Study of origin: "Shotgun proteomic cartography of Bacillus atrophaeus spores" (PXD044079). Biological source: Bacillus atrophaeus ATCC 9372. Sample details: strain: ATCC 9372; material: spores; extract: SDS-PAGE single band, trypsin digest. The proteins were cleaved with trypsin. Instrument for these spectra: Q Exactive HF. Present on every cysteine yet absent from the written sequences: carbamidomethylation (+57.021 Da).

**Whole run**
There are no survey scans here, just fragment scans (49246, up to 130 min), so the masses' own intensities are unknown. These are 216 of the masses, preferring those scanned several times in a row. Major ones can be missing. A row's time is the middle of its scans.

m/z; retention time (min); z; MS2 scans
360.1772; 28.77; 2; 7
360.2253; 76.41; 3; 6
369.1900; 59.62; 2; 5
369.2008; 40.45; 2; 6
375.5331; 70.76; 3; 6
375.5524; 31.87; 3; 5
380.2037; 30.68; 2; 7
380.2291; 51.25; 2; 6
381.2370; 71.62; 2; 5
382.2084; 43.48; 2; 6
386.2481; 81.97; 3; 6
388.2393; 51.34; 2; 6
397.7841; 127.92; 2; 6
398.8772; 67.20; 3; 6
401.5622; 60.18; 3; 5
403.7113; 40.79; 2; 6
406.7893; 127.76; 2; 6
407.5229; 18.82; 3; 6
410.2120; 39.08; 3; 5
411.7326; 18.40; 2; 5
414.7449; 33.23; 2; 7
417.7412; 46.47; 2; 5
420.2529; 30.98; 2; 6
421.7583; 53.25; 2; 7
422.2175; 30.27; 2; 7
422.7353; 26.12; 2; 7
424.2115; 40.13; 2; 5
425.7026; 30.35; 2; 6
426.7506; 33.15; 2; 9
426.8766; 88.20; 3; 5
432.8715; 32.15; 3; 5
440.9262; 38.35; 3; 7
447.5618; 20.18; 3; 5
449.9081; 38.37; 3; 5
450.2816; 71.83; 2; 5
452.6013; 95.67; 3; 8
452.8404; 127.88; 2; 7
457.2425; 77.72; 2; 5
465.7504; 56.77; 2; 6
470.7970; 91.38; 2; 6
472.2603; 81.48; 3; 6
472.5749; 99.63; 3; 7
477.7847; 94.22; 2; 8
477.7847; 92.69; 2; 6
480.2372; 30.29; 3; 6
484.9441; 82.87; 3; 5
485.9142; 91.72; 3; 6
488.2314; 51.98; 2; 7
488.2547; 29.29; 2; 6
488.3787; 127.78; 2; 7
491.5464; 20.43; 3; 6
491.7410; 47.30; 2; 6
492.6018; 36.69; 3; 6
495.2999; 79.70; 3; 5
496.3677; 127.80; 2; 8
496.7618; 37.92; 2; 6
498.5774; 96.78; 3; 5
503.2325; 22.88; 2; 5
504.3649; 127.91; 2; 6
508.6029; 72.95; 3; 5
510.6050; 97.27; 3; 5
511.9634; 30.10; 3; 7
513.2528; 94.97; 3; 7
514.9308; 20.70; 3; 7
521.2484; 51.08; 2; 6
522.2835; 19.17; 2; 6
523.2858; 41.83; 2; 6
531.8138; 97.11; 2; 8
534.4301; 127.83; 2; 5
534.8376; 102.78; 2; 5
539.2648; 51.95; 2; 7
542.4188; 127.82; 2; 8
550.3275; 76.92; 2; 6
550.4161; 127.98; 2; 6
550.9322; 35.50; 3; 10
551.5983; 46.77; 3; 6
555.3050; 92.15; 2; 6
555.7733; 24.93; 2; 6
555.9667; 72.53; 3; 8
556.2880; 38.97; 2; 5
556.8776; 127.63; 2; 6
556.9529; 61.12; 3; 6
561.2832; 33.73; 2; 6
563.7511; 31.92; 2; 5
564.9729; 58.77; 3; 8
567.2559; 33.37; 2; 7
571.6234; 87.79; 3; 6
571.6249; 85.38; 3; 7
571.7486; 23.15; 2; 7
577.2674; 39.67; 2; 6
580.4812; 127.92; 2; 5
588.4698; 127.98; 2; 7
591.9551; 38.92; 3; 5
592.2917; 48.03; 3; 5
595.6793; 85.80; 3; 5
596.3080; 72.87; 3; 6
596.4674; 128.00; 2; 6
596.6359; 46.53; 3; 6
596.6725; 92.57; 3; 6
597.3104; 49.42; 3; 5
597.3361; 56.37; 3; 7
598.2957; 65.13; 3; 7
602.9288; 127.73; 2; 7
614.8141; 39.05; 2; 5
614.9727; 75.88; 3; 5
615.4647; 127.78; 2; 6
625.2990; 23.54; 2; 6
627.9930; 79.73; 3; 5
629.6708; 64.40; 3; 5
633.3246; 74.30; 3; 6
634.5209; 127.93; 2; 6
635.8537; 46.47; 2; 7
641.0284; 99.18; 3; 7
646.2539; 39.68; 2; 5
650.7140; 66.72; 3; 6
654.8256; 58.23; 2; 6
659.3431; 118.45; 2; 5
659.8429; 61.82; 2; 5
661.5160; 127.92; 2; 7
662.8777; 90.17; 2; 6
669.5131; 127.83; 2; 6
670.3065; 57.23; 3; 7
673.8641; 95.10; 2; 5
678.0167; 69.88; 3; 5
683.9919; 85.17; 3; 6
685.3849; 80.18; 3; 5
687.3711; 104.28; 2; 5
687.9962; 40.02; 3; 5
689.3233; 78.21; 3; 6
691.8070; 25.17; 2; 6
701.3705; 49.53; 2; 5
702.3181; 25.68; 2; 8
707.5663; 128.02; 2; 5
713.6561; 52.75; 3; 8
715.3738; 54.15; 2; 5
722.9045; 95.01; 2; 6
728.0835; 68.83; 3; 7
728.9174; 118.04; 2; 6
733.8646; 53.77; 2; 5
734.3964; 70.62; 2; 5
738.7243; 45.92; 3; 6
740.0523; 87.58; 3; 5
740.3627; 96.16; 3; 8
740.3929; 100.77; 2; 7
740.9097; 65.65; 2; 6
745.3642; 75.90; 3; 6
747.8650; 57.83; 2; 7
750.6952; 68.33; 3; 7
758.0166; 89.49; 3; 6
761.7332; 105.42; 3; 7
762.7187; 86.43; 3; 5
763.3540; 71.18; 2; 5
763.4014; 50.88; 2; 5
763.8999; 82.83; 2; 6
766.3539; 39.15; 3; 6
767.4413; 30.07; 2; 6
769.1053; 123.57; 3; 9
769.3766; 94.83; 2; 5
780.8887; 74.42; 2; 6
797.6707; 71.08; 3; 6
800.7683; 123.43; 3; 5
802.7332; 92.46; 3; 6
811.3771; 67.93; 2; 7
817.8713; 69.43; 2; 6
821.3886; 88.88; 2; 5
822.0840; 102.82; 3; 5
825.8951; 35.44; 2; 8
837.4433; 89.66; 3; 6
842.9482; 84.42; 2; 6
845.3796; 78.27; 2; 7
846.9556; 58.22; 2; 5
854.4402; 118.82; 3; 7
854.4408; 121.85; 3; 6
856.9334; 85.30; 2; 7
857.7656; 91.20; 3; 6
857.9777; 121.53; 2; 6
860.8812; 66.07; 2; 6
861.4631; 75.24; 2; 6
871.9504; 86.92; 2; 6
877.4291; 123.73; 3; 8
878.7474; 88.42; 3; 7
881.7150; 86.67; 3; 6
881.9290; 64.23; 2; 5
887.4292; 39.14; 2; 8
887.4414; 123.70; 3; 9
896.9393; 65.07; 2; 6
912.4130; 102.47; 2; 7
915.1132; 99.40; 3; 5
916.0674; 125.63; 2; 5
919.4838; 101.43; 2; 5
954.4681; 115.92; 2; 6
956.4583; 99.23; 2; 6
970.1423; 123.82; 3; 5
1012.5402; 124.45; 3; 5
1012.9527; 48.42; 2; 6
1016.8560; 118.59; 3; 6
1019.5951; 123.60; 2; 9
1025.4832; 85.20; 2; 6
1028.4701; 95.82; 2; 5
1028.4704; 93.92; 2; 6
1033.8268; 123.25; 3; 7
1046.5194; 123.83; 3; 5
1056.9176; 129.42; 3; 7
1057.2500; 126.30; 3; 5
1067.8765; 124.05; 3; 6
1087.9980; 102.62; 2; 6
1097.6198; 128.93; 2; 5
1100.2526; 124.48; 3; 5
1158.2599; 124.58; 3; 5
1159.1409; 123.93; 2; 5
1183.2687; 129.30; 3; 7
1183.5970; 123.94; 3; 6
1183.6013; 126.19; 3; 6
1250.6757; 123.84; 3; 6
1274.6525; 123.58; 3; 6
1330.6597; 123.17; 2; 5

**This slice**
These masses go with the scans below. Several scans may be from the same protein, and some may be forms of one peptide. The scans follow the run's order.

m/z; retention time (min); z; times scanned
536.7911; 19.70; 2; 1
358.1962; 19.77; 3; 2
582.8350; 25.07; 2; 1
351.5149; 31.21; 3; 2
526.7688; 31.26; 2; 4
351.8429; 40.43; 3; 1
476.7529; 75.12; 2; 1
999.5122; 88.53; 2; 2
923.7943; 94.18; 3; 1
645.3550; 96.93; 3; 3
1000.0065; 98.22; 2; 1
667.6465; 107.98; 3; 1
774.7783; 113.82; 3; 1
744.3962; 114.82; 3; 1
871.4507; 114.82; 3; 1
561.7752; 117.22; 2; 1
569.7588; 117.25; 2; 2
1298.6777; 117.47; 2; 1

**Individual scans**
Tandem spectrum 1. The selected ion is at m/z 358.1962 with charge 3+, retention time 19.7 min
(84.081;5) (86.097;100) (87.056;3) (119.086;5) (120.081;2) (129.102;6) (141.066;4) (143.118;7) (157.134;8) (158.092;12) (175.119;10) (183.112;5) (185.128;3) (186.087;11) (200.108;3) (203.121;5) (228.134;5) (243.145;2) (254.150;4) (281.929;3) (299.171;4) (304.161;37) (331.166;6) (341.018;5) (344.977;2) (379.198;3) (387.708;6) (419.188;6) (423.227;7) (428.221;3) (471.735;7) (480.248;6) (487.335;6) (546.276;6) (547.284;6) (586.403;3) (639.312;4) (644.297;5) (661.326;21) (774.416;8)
Peptide call: INALNKDER - 99%
Fragment ions: 84.081 = imm(K-17); 86.097 = imm(L/I); 87.056 = imm(N); 157.134 = int. AL-28; 158.092 = y1-17; 175.119 = y1; 185.128 = int. AL; 186.087 = int. NA; 228.134 = b2; 243.145 = int. NK; 299.171 = b3; 304.161 = y2; 331.166 = y5^2+; 379.198 = y6-17^2+; 387.708 = y6^2+; 419.188 = y3; 423.227 = y7^2+; 471.735 = y8-17^2+; 480.248 = y8^2+; 547.284 = y4; 644.297 = y5-17; 661.326 = y5; 774.416 = y6

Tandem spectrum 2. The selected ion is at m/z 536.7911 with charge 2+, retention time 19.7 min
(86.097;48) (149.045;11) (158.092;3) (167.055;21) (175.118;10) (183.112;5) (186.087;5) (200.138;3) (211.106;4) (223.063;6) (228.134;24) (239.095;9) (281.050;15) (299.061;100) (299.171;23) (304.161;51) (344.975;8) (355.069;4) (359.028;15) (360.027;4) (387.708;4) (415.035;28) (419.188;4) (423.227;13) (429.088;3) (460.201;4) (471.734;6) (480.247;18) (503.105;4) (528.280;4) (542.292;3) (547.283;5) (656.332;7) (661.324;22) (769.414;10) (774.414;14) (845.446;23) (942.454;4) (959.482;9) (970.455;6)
The same neutral mass as scan 1, in a different charge state and at about the same time. Recurring here: that scan's y2, y3, y4, y5, y6, y6^2+, y7^2+ and y8^2+.
Peptide call: INALNKDER - 99%
Fragment ions: 86.097 = imm(L/I); 158.092 = y1-17; 175.118 = y1; 186.087 = int. NA; 200.138 = a2; 211.106 = b2-17; 228.134 = b2; 299.171 = b3; 304.161 = y2; 387.708 = y6^2+; 419.188 = y3; 423.227 = y7^2+; 471.734 = y8-17^2+; 480.247 = y8^2+; 528.280 = precursor-17^2+; 547.283 = y4; 661.324 = y5; 769.414 = b7; 774.414 = y6; 845.446 = y7; 942.454 = y8-17; 959.482 = y8

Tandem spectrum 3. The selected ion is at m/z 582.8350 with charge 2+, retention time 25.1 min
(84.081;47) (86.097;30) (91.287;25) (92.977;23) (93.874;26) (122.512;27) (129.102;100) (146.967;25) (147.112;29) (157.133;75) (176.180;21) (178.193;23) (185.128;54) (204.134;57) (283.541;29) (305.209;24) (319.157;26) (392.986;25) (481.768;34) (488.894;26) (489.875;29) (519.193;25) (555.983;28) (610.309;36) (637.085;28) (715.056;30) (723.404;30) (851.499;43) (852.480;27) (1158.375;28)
Peptide call: ALEKLYKDGK - 99%
Fragment ions: 84.081 = imm(K-17); 86.097 = imm(L/I); 129.102 = y1-18; 147.112 = y1; 157.133 = a2; 185.128 = b2; 204.134 = y2; 319.157 = y3; 481.768 = y8-18^2+; 610.309 = y5; 723.404 = y6; 851.499 = y7

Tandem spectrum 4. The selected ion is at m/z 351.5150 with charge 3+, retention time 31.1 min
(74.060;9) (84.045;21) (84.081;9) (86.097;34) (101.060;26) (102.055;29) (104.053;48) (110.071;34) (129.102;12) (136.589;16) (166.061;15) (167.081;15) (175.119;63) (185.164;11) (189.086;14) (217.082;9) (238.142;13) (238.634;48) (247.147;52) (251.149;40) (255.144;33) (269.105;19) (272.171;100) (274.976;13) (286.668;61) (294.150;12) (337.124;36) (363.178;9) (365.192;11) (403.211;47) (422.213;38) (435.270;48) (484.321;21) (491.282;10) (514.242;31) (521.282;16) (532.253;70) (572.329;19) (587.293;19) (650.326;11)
Peptide call: LHNGVEMPR - 99%
Fragment ions: 84.045 = imm(E-18); 86.097 = imm(L/I); 102.055 = imm(E); 104.053 = imm(M); 110.071 = imm(H); 136.589 = y2^2+; 175.119 = y1; 251.149 = b2; 255.144 = y2-17; 272.171 = y2; 365.192 = b3; 403.211 = y3; 422.213 = b4; 514.242 = y4-18; 521.282 = b5; 532.253 = y4; 650.326 = b6

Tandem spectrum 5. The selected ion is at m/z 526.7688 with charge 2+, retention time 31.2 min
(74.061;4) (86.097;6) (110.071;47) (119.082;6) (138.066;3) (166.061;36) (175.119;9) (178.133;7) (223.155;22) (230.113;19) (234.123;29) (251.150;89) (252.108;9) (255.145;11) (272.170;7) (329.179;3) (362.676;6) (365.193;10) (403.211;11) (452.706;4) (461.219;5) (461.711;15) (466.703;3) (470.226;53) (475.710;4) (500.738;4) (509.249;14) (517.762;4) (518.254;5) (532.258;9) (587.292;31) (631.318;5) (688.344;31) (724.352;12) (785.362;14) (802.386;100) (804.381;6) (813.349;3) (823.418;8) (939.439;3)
The same neutral mass as scan 4, in a different charge state and at about the same time. The peaks in common include that scan's b2, b3, y1, y2, y3 and y4.
Peptide call: LHNGVEMPR - 99%
Fragment ions: 86.097 = imm(L/I); 110.071 = imm(H); 175.119 = y1; 223.155 = a2; 251.150 = b2; 252.108 = int. HN; 255.145 = y2-17; 272.170 = y2; 365.193 = b3; 403.211 = y3; 461.219 = y8-18^2+; 461.711 = y8-17^2+; 470.226 = y8^2+; 517.762 = precursor-18^2+; 518.254 = precursor-17^2+; 532.258 = y4; 631.318 = y5; 688.344 = y6; 785.362 = y7-17; 802.386 = y7; 939.439 = y8

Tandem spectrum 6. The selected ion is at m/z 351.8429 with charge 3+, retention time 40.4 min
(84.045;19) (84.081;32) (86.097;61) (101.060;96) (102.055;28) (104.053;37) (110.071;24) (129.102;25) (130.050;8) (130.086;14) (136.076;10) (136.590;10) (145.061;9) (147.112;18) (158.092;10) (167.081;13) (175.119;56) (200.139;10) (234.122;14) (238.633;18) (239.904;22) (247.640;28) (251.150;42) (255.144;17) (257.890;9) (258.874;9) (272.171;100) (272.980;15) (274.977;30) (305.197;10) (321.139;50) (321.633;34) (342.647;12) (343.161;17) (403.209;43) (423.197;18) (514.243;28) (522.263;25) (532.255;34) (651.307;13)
Relative to scan 4, the neutral mass is about 0.98 Da heavier. Shared peaks include scan 4's b2, y1, y2, y2^2+, y3 and y4. Moved by the same mass: scan 4's b4 to 423.197, b5 to 522.263, b6 to 651.307.
Peptide call: LHN[Deamidated]GVEMPR - 95%
Fragment ions: 84.045 = imm(E-18); 86.097 = imm(L/I); 102.055 = imm(E); 104.053 = imm(M); 110.071 = imm(H); 136.590 = y2^2+; 158.092 = y1-17; 175.119 = y1; 251.150 = b2; 255.144 = y2-17; 272.171 = y2; 403.209 = y3; 423.197 = b4; 514.243 = y4-18; 522.263 = b5; 532.255 = y4; 651.307 = b6

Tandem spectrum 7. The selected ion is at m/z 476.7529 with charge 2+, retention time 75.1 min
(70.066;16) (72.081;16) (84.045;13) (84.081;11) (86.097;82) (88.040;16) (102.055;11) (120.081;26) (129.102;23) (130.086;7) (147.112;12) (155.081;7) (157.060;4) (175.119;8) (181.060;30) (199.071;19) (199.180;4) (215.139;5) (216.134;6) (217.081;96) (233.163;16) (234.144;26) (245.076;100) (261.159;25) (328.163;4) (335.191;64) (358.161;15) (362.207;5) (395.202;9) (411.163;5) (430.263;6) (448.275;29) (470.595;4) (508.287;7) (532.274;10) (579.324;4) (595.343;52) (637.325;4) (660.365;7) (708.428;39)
Peptide call: DELFITSK - 99%
Fragment ions: 84.045 = imm(E-18); 84.081 = imm(K-17); 86.097 = imm(L/I); 88.040 = a1; 102.055 = imm(E); 120.081 = imm(F); 129.102 = y1-18; 130.086 = y1-17; 147.112 = y1; 215.139 = int. IT; 216.134 = y2-18; 217.081 = a2; 233.163 = int. LF-28; 234.144 = y2; 245.076 = b2; 261.159 = int. LF; 335.191 = y3; 358.161 = b3; 362.207 = int. FIT; 430.263 = y4-18; 448.275 = y4; 595.343 = y5; 708.428 = y6

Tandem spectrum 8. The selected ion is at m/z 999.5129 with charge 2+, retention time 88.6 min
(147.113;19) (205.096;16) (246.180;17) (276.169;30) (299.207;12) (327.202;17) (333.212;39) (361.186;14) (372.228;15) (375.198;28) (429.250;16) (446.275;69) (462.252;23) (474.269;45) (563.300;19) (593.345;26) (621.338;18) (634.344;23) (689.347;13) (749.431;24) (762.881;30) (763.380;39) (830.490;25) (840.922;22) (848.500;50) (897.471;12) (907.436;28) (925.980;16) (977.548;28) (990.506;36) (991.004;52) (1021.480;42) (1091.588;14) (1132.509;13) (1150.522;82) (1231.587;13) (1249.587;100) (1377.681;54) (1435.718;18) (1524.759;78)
Peptide call: FGLGVFKVENGSEATESVK - 99%
Fragment ions: 147.113 = y1; 205.096 = b2; 246.180 = y2; 276.169 = int. FK; 327.202 = int. GLGV; 333.212 = y3; 375.198 = b4; 446.275 = a5; 462.252 = y4; 474.269 = b5; 563.300 = y5; 593.345 = a6; 621.338 = b6; 634.344 = y6; 689.347 = y13^2+; 749.431 = b7; 762.881 = y14^2+; 763.380 = y7; 830.490 = b8-18; 840.922 = y16^2+; 848.500 = b8; 897.471 = y17^2+; 907.436 = y9; 925.980 = y18^2+; 977.548 = b9; 990.506 = precursor-18^2+; 991.004 = precursor-17^2+; 1021.480 = y10; 1091.588 = b10; 1132.509 = y11-18; 1150.522 = y11; 1231.587 = y12-18; 1249.587 = y12; 1377.681 = y13; 1435.718 = b14; 1524.759 = y14

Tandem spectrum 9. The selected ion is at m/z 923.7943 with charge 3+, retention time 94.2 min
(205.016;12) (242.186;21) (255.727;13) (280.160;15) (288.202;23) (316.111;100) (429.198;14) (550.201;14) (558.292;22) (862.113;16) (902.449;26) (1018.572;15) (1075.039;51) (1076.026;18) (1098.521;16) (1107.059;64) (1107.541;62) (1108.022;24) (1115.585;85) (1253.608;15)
Peptide call: DAEIKPM[Oxidation]VNQVEFHPCLTQVELR - 60%
Fragment ions: 242.186 = int. IK; 288.202 = y2; 316.111 = b3; 429.198 = b4; 558.292 = y9^2+; 1075.039 = y18-64^2+; 1098.521 = y18-17^2+; 1107.059 = y18^2+; 1115.585 = y9

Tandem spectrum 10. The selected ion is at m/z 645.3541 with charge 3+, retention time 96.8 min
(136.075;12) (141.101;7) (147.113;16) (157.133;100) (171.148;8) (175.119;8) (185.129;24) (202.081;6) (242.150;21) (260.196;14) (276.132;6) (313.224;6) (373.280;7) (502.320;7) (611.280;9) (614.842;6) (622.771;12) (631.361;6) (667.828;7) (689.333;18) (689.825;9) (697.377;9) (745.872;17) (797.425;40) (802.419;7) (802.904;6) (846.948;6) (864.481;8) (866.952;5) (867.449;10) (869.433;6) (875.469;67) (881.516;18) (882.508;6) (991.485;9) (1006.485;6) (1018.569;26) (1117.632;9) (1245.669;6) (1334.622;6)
Peptide call: AIGVSNFQVHHLEELLK - 99%
Fragment ions: 147.113 = y1; 157.133 = a2; 185.129 = b2; 202.081 = int. SN; 242.150 = b3; 260.196 = y2; 276.132 = int. FQ; 373.280 = y3; 502.320 = y4; 614.842 = y10-17^2+; 631.361 = y5; 797.425 = y13^2+; 846.948 = y14^2+; 864.481 = y7-17; 866.952 = y15-17^2+; 867.449 = y15-17^2+ M+1; 875.469 = y15^2+; 881.516 = y7; 1018.569 = y8; 1117.632 = y9

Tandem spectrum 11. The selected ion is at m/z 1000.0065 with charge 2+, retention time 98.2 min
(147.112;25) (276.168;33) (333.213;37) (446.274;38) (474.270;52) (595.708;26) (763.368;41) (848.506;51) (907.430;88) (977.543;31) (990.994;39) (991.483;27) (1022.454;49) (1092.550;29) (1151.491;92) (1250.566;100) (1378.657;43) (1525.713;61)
Compared with scan 8, the neutral mass is about 0.99 Da heavier. Shared peaks include that scan's b5, b8, b9, y1, y3, y7 and y9. Shifted by that mass: that scan's y10 to 1022.454, y11 to 1151.491, y12 to 1250.566, y13 to 1378.657, y14 to 1525.713.
Peptide call: FGLGVFKVEN[Deamidated]GSEATESVK - 99%
Fragment ions: 147.112 = y1; 276.168 = int. FK; 333.213 = y3; 446.274 = a5; 474.270 = b5; 763.368 = y7; 848.506 = b8; 907.430 = y9; 977.543 = b9; 990.994 = precursor-18^2+; 991.483 = precursor-17^2+; 1022.454 = y10; 1092.550 = b10; 1151.491 = y11; 1250.566 = y12; 1378.657 = y13; 1525.713 = y14

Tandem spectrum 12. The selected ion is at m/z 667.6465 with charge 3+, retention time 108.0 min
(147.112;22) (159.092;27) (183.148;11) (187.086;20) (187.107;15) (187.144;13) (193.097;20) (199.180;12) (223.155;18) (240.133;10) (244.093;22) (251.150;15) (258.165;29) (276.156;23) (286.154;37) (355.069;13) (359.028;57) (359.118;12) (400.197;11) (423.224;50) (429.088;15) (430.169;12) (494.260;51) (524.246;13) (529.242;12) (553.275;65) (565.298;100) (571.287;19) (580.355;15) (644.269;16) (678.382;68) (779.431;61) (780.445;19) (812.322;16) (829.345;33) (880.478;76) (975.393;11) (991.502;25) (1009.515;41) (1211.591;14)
Peptide call: VWNEDQGYETTLAAFEK - 99%
Fragment ions: 147.112 = y1; 159.092 = imm(W); 244.093 = int. NE; 276.156 = y2; 286.154 = b2; 359.118 = int. NED; 400.197 = b3; 423.224 = y3; 430.169 = int. WNE; 494.260 = y4; 529.242 = b4; 565.298 = y5; 644.269 = b5; 678.382 = y6; 779.431 = y7; 812.322 = b7-17; 829.345 = b7; 880.478 = y8; 975.393 = b8-17; 991.502 = y9-18; 1009.515 = y9; 1211.591 = y11-18

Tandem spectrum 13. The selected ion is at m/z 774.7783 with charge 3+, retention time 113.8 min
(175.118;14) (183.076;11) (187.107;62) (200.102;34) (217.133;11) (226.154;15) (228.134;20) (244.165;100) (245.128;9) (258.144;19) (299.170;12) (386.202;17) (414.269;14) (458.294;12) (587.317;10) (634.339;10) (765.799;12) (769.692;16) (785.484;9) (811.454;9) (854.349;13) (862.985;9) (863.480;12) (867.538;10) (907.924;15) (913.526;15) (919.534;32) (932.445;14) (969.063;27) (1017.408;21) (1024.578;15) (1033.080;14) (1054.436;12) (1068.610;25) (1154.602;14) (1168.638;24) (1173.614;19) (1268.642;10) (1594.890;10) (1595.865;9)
Peptide call: SVAQVILRWDLQQDVITIPK - 99%
Fragment ions: 187.107 = b2; 200.102 = int. AQ; 226.154 = y2-18; 228.134 = int. QV; 244.165 = y2; 258.144 = b3; 299.170 = int. VAQ; 386.202 = b4; 458.294 = y4; 862.985 = y14^2+; 863.480 = y14^2+ M+1; 867.538 = b8; 913.526 = y8; 919.534 = y15^2+; 969.063 = y16^2+; 1033.080 = y17^2+; 1068.610 = y18^2+; 1168.638 = b10

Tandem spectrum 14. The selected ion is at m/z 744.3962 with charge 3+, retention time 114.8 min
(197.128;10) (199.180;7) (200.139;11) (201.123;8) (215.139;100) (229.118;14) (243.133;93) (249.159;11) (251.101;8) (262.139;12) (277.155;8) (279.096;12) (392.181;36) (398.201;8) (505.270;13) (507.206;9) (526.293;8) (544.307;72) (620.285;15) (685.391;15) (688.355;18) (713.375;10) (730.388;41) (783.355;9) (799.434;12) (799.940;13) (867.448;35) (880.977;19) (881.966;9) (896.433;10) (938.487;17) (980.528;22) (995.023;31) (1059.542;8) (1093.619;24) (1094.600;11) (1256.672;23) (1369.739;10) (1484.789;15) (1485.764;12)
Peptide call: LELDYLDLYLIHWPGKDK - 99%
Fragment ions: 201.123 = int. LD-28; 215.139 = a2; 229.118 = int. LD; 243.133 = b2; 249.159 = int. YL-28; 251.101 = int. DY-28; 262.139 = y2; 277.155 = int. YL; 279.096 = int. DY; 392.181 = int. LDY; 398.201 = int. PGKD; 507.206 = int. DYLD; 526.293 = y5-18; 544.307 = y5; 685.391 = y11^2+; 730.388 = y6; 799.434 = y13^2+; 799.940 = y13^2+ M+1; 867.448 = y7; 880.977 = y14^2+; 938.487 = y15^2+; 980.528 = y8; 995.023 = y16^2+; 1059.542 = y17^2+; 1093.619 = y9; 1256.672 = y10; 1369.739 = y11; 1484.789 = y12

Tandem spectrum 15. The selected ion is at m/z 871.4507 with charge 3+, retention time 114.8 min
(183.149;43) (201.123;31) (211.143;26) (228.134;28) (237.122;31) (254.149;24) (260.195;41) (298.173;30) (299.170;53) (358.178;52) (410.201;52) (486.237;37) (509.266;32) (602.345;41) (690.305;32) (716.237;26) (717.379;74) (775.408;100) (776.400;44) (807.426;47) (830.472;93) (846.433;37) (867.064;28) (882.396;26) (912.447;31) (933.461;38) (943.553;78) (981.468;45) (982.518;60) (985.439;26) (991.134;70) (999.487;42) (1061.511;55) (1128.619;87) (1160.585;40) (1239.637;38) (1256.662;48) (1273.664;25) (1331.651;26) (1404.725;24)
Peptide call: QGIQVEAWSPLM[Oxidation]QGQLLDNEVLK - 90%
Fragment ions: 183.149 = int. PL-28; 211.143 = int. PL; 228.134 = int. QV; 260.195 = y2; 298.173 = int. SPL; 299.170 = b3; 358.178 = int. PLM[Oxidation]; 410.201 = b4-17; 486.237 = int. PLM[Oxidation]Q; 509.266 = b5-17; 602.345 = y5; 717.379 = y6; 807.426 = y14^2+; 830.472 = y7; 912.447 = b8; 943.553 = y8; 981.468 = b9-18; 999.487 = b9; 1128.619 = y10; 1239.637 = y11-17; 1256.662 = y11

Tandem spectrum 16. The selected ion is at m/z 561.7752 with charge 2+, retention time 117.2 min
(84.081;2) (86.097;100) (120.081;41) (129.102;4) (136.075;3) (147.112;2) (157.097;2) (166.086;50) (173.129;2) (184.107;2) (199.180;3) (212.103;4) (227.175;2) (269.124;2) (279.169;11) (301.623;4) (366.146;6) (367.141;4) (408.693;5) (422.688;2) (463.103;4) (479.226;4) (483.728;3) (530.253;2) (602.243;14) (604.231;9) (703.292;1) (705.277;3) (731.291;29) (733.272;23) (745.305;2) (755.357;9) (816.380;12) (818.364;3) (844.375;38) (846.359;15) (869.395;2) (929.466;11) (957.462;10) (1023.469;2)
Peptide call: VGPNPDELLF and a sodium ion in place of a proton (+21.982 Da), position not fixed by the fragments - 90%
Fragment ions: 86.097 = imm(L/I); 120.081 = imm(F); 129.102 = a2; 157.097 = b2; 166.086 = y1; 184.107 = int. PN-28; 199.180 = int. LL-28; 212.103 = int. PN; 227.175 = int. LL; 269.124 = int. GPN; 279.169 = y2; 602.243 = b6; 731.291 = b7; 755.357 = y6; 816.380 = a8; 844.375 = b8; 869.395 = y7; 929.466 = a9; 957.462 = b9; 1023.469 = y9

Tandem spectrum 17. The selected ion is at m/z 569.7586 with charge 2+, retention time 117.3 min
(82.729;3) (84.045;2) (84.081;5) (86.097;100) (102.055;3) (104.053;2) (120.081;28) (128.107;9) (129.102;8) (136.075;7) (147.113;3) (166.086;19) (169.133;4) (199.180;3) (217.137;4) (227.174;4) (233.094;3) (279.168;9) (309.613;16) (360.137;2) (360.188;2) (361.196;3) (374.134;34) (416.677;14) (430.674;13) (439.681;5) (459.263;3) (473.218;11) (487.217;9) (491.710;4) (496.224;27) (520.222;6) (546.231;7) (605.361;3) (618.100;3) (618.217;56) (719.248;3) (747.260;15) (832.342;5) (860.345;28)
Peptide call: VGPNPDELLF plus a calcium ion in place of two protons (+37.947 Da), site not determined - 40%
Fragment ions: 84.045 = imm(E-18); 86.097 = imm(L/I); 102.055 = imm(E); 120.081 = imm(F); 129.102 = a2; 166.086 = y1; 199.180 = int. LL-28; 227.174 = int. LL; 279.168 = y2; 618.217 = b6; 747.260 = b7; 860.345 = b8

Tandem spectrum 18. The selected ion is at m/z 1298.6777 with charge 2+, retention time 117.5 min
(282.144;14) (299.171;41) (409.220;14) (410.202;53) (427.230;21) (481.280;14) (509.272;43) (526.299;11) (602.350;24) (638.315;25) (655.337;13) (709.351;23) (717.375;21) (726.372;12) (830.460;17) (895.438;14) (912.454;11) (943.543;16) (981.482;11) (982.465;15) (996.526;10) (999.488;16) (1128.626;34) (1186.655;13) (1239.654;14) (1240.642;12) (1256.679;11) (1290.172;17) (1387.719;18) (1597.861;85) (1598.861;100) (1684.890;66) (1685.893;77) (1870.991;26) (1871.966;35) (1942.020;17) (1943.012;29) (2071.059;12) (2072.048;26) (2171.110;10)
Against scan 15, the neutral mass is about 15.99 Da lighter. The peaks in common include that scan's b8, b9, y5, y6, y7, y8, y10 and y11.
Peptide call: QGIQVEAWSPLMQGQLLDNEVLK - 99%
Fragment ions: 282.144 = b3-17; 299.171 = b3; 409.220 = b4-18; 410.202 = b4-17; 427.230 = b4; 509.272 = b5-17; 526.299 = b5; 602.350 = y5; 638.315 = b6-17; 655.337 = b6; 709.351 = b7-17; 717.375 = y6; 726.372 = b7; 830.460 = y7; 895.438 = b8-17; 912.454 = b8; 943.543 = y8; 981.482 = b9-18; 982.465 = b9-17; 999.488 = b9; 1128.626 = y10; 1239.654 = y11-17; 1256.679 = y11; 1290.172 = precursor-17^2+; 1387.719 = y12; 1597.861 = y14; 1598.861 = y14 M+1; 1684.890 = y15; 1685.893 = y15 M+1; 1870.991 = y16; 1942.020 = y17; 1943.012 = y17 M+1; 2071.059 = y18; 2072.048 = y18 M+1

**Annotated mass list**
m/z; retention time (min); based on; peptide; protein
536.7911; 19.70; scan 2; INALNKDER; Glyoxal/methylglyoxal reductase (A0ABM5M157)
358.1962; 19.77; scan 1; INALNKDER; Glyoxal/methylglyoxal reductase (A0ABM5M157)
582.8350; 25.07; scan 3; ALEKLYKDGK; Glyoxal/methylglyoxal reductase (A0ABM5M157)
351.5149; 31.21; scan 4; LHNGVEMPR; Glyoxal/methylglyoxal reductase (A0ABM5M157)
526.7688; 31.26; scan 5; LHNGVEMPR; Glyoxal/methylglyoxal reductase (A0ABM5M157)
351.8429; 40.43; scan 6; LHN[Deamidated]GVEMPR; Glyoxal/methylglyoxal reductase (A0ABM5M157)
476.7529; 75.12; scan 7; DELFITSK; Glyoxal/methylglyoxal reductase (A0ABM5M157)
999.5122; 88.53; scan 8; FGLGVFKVENGSEATESVK; Glyoxal/methylglyoxal reductase (A0ABM5M157)
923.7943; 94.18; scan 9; DAEIKPM[Oxidation]VNQVEFHPCLTQVELR (uncertain); Glyoxal/methylglyoxal reductase (A0ABM5M157), if the peptide is right
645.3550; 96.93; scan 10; AIGVSNFQVHHLEELLK; Glyoxal/methylglyoxal reductase (A0ABM5M157)
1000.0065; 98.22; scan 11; FGLGVFKVEN[Deamidated]GSEATESVK; Glyoxal/methylglyoxal reductase (A0ABM5M157)
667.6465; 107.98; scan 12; VWNEDQGYETTLAAFEK; Glyoxal/methylglyoxal reductase (A0ABM5M157)
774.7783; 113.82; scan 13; SVAQVILRWDLQQDVITIPK; Glyoxal/methylglyoxal reductase (A0ABM5M157)
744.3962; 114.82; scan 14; LELDYLDLYLIHWPGKDK; Glyoxal/methylglyoxal reductase (A0ABM5M157)
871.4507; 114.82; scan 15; QGIQVEAWSPLM[Oxidation]QGQLLDNEVLK; Glyoxal/methylglyoxal reductase (A0ABM5M157)
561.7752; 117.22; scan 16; VGPNPDELLF + a sodium ion in place of a proton (+21.982 Da) (site open); Glyoxal/methylglyoxal reductase (A0ABM5M157)
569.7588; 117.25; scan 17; VGPNPDELLF + a calcium ion in place of two protons (+37.947 Da) (site open) (only a guess); Glyoxal/methylglyoxal reductase (A0ABM5M157), if the peptide is right
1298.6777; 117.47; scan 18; QGIQVEAWSPLMQGQLLDNEVLK; Glyoxal/methylglyoxal reductase (A0ABM5M157)

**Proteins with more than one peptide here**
- Scans 1, 2, 3, 4, 5, 6, 7, 8, 10, 11, 12, 13, 14, 15, 16 and 18: 11 peptides of Glyoxal/methylglyoxal reductase (BATR1942_14645, A0ABM5M157). These scans cover residues 11-38, 72-96, 101-118, 125-134, 137-153, 182-204, 213-232 and 258-276 of its 276 residues. Scans 9 and 17 may belong here too.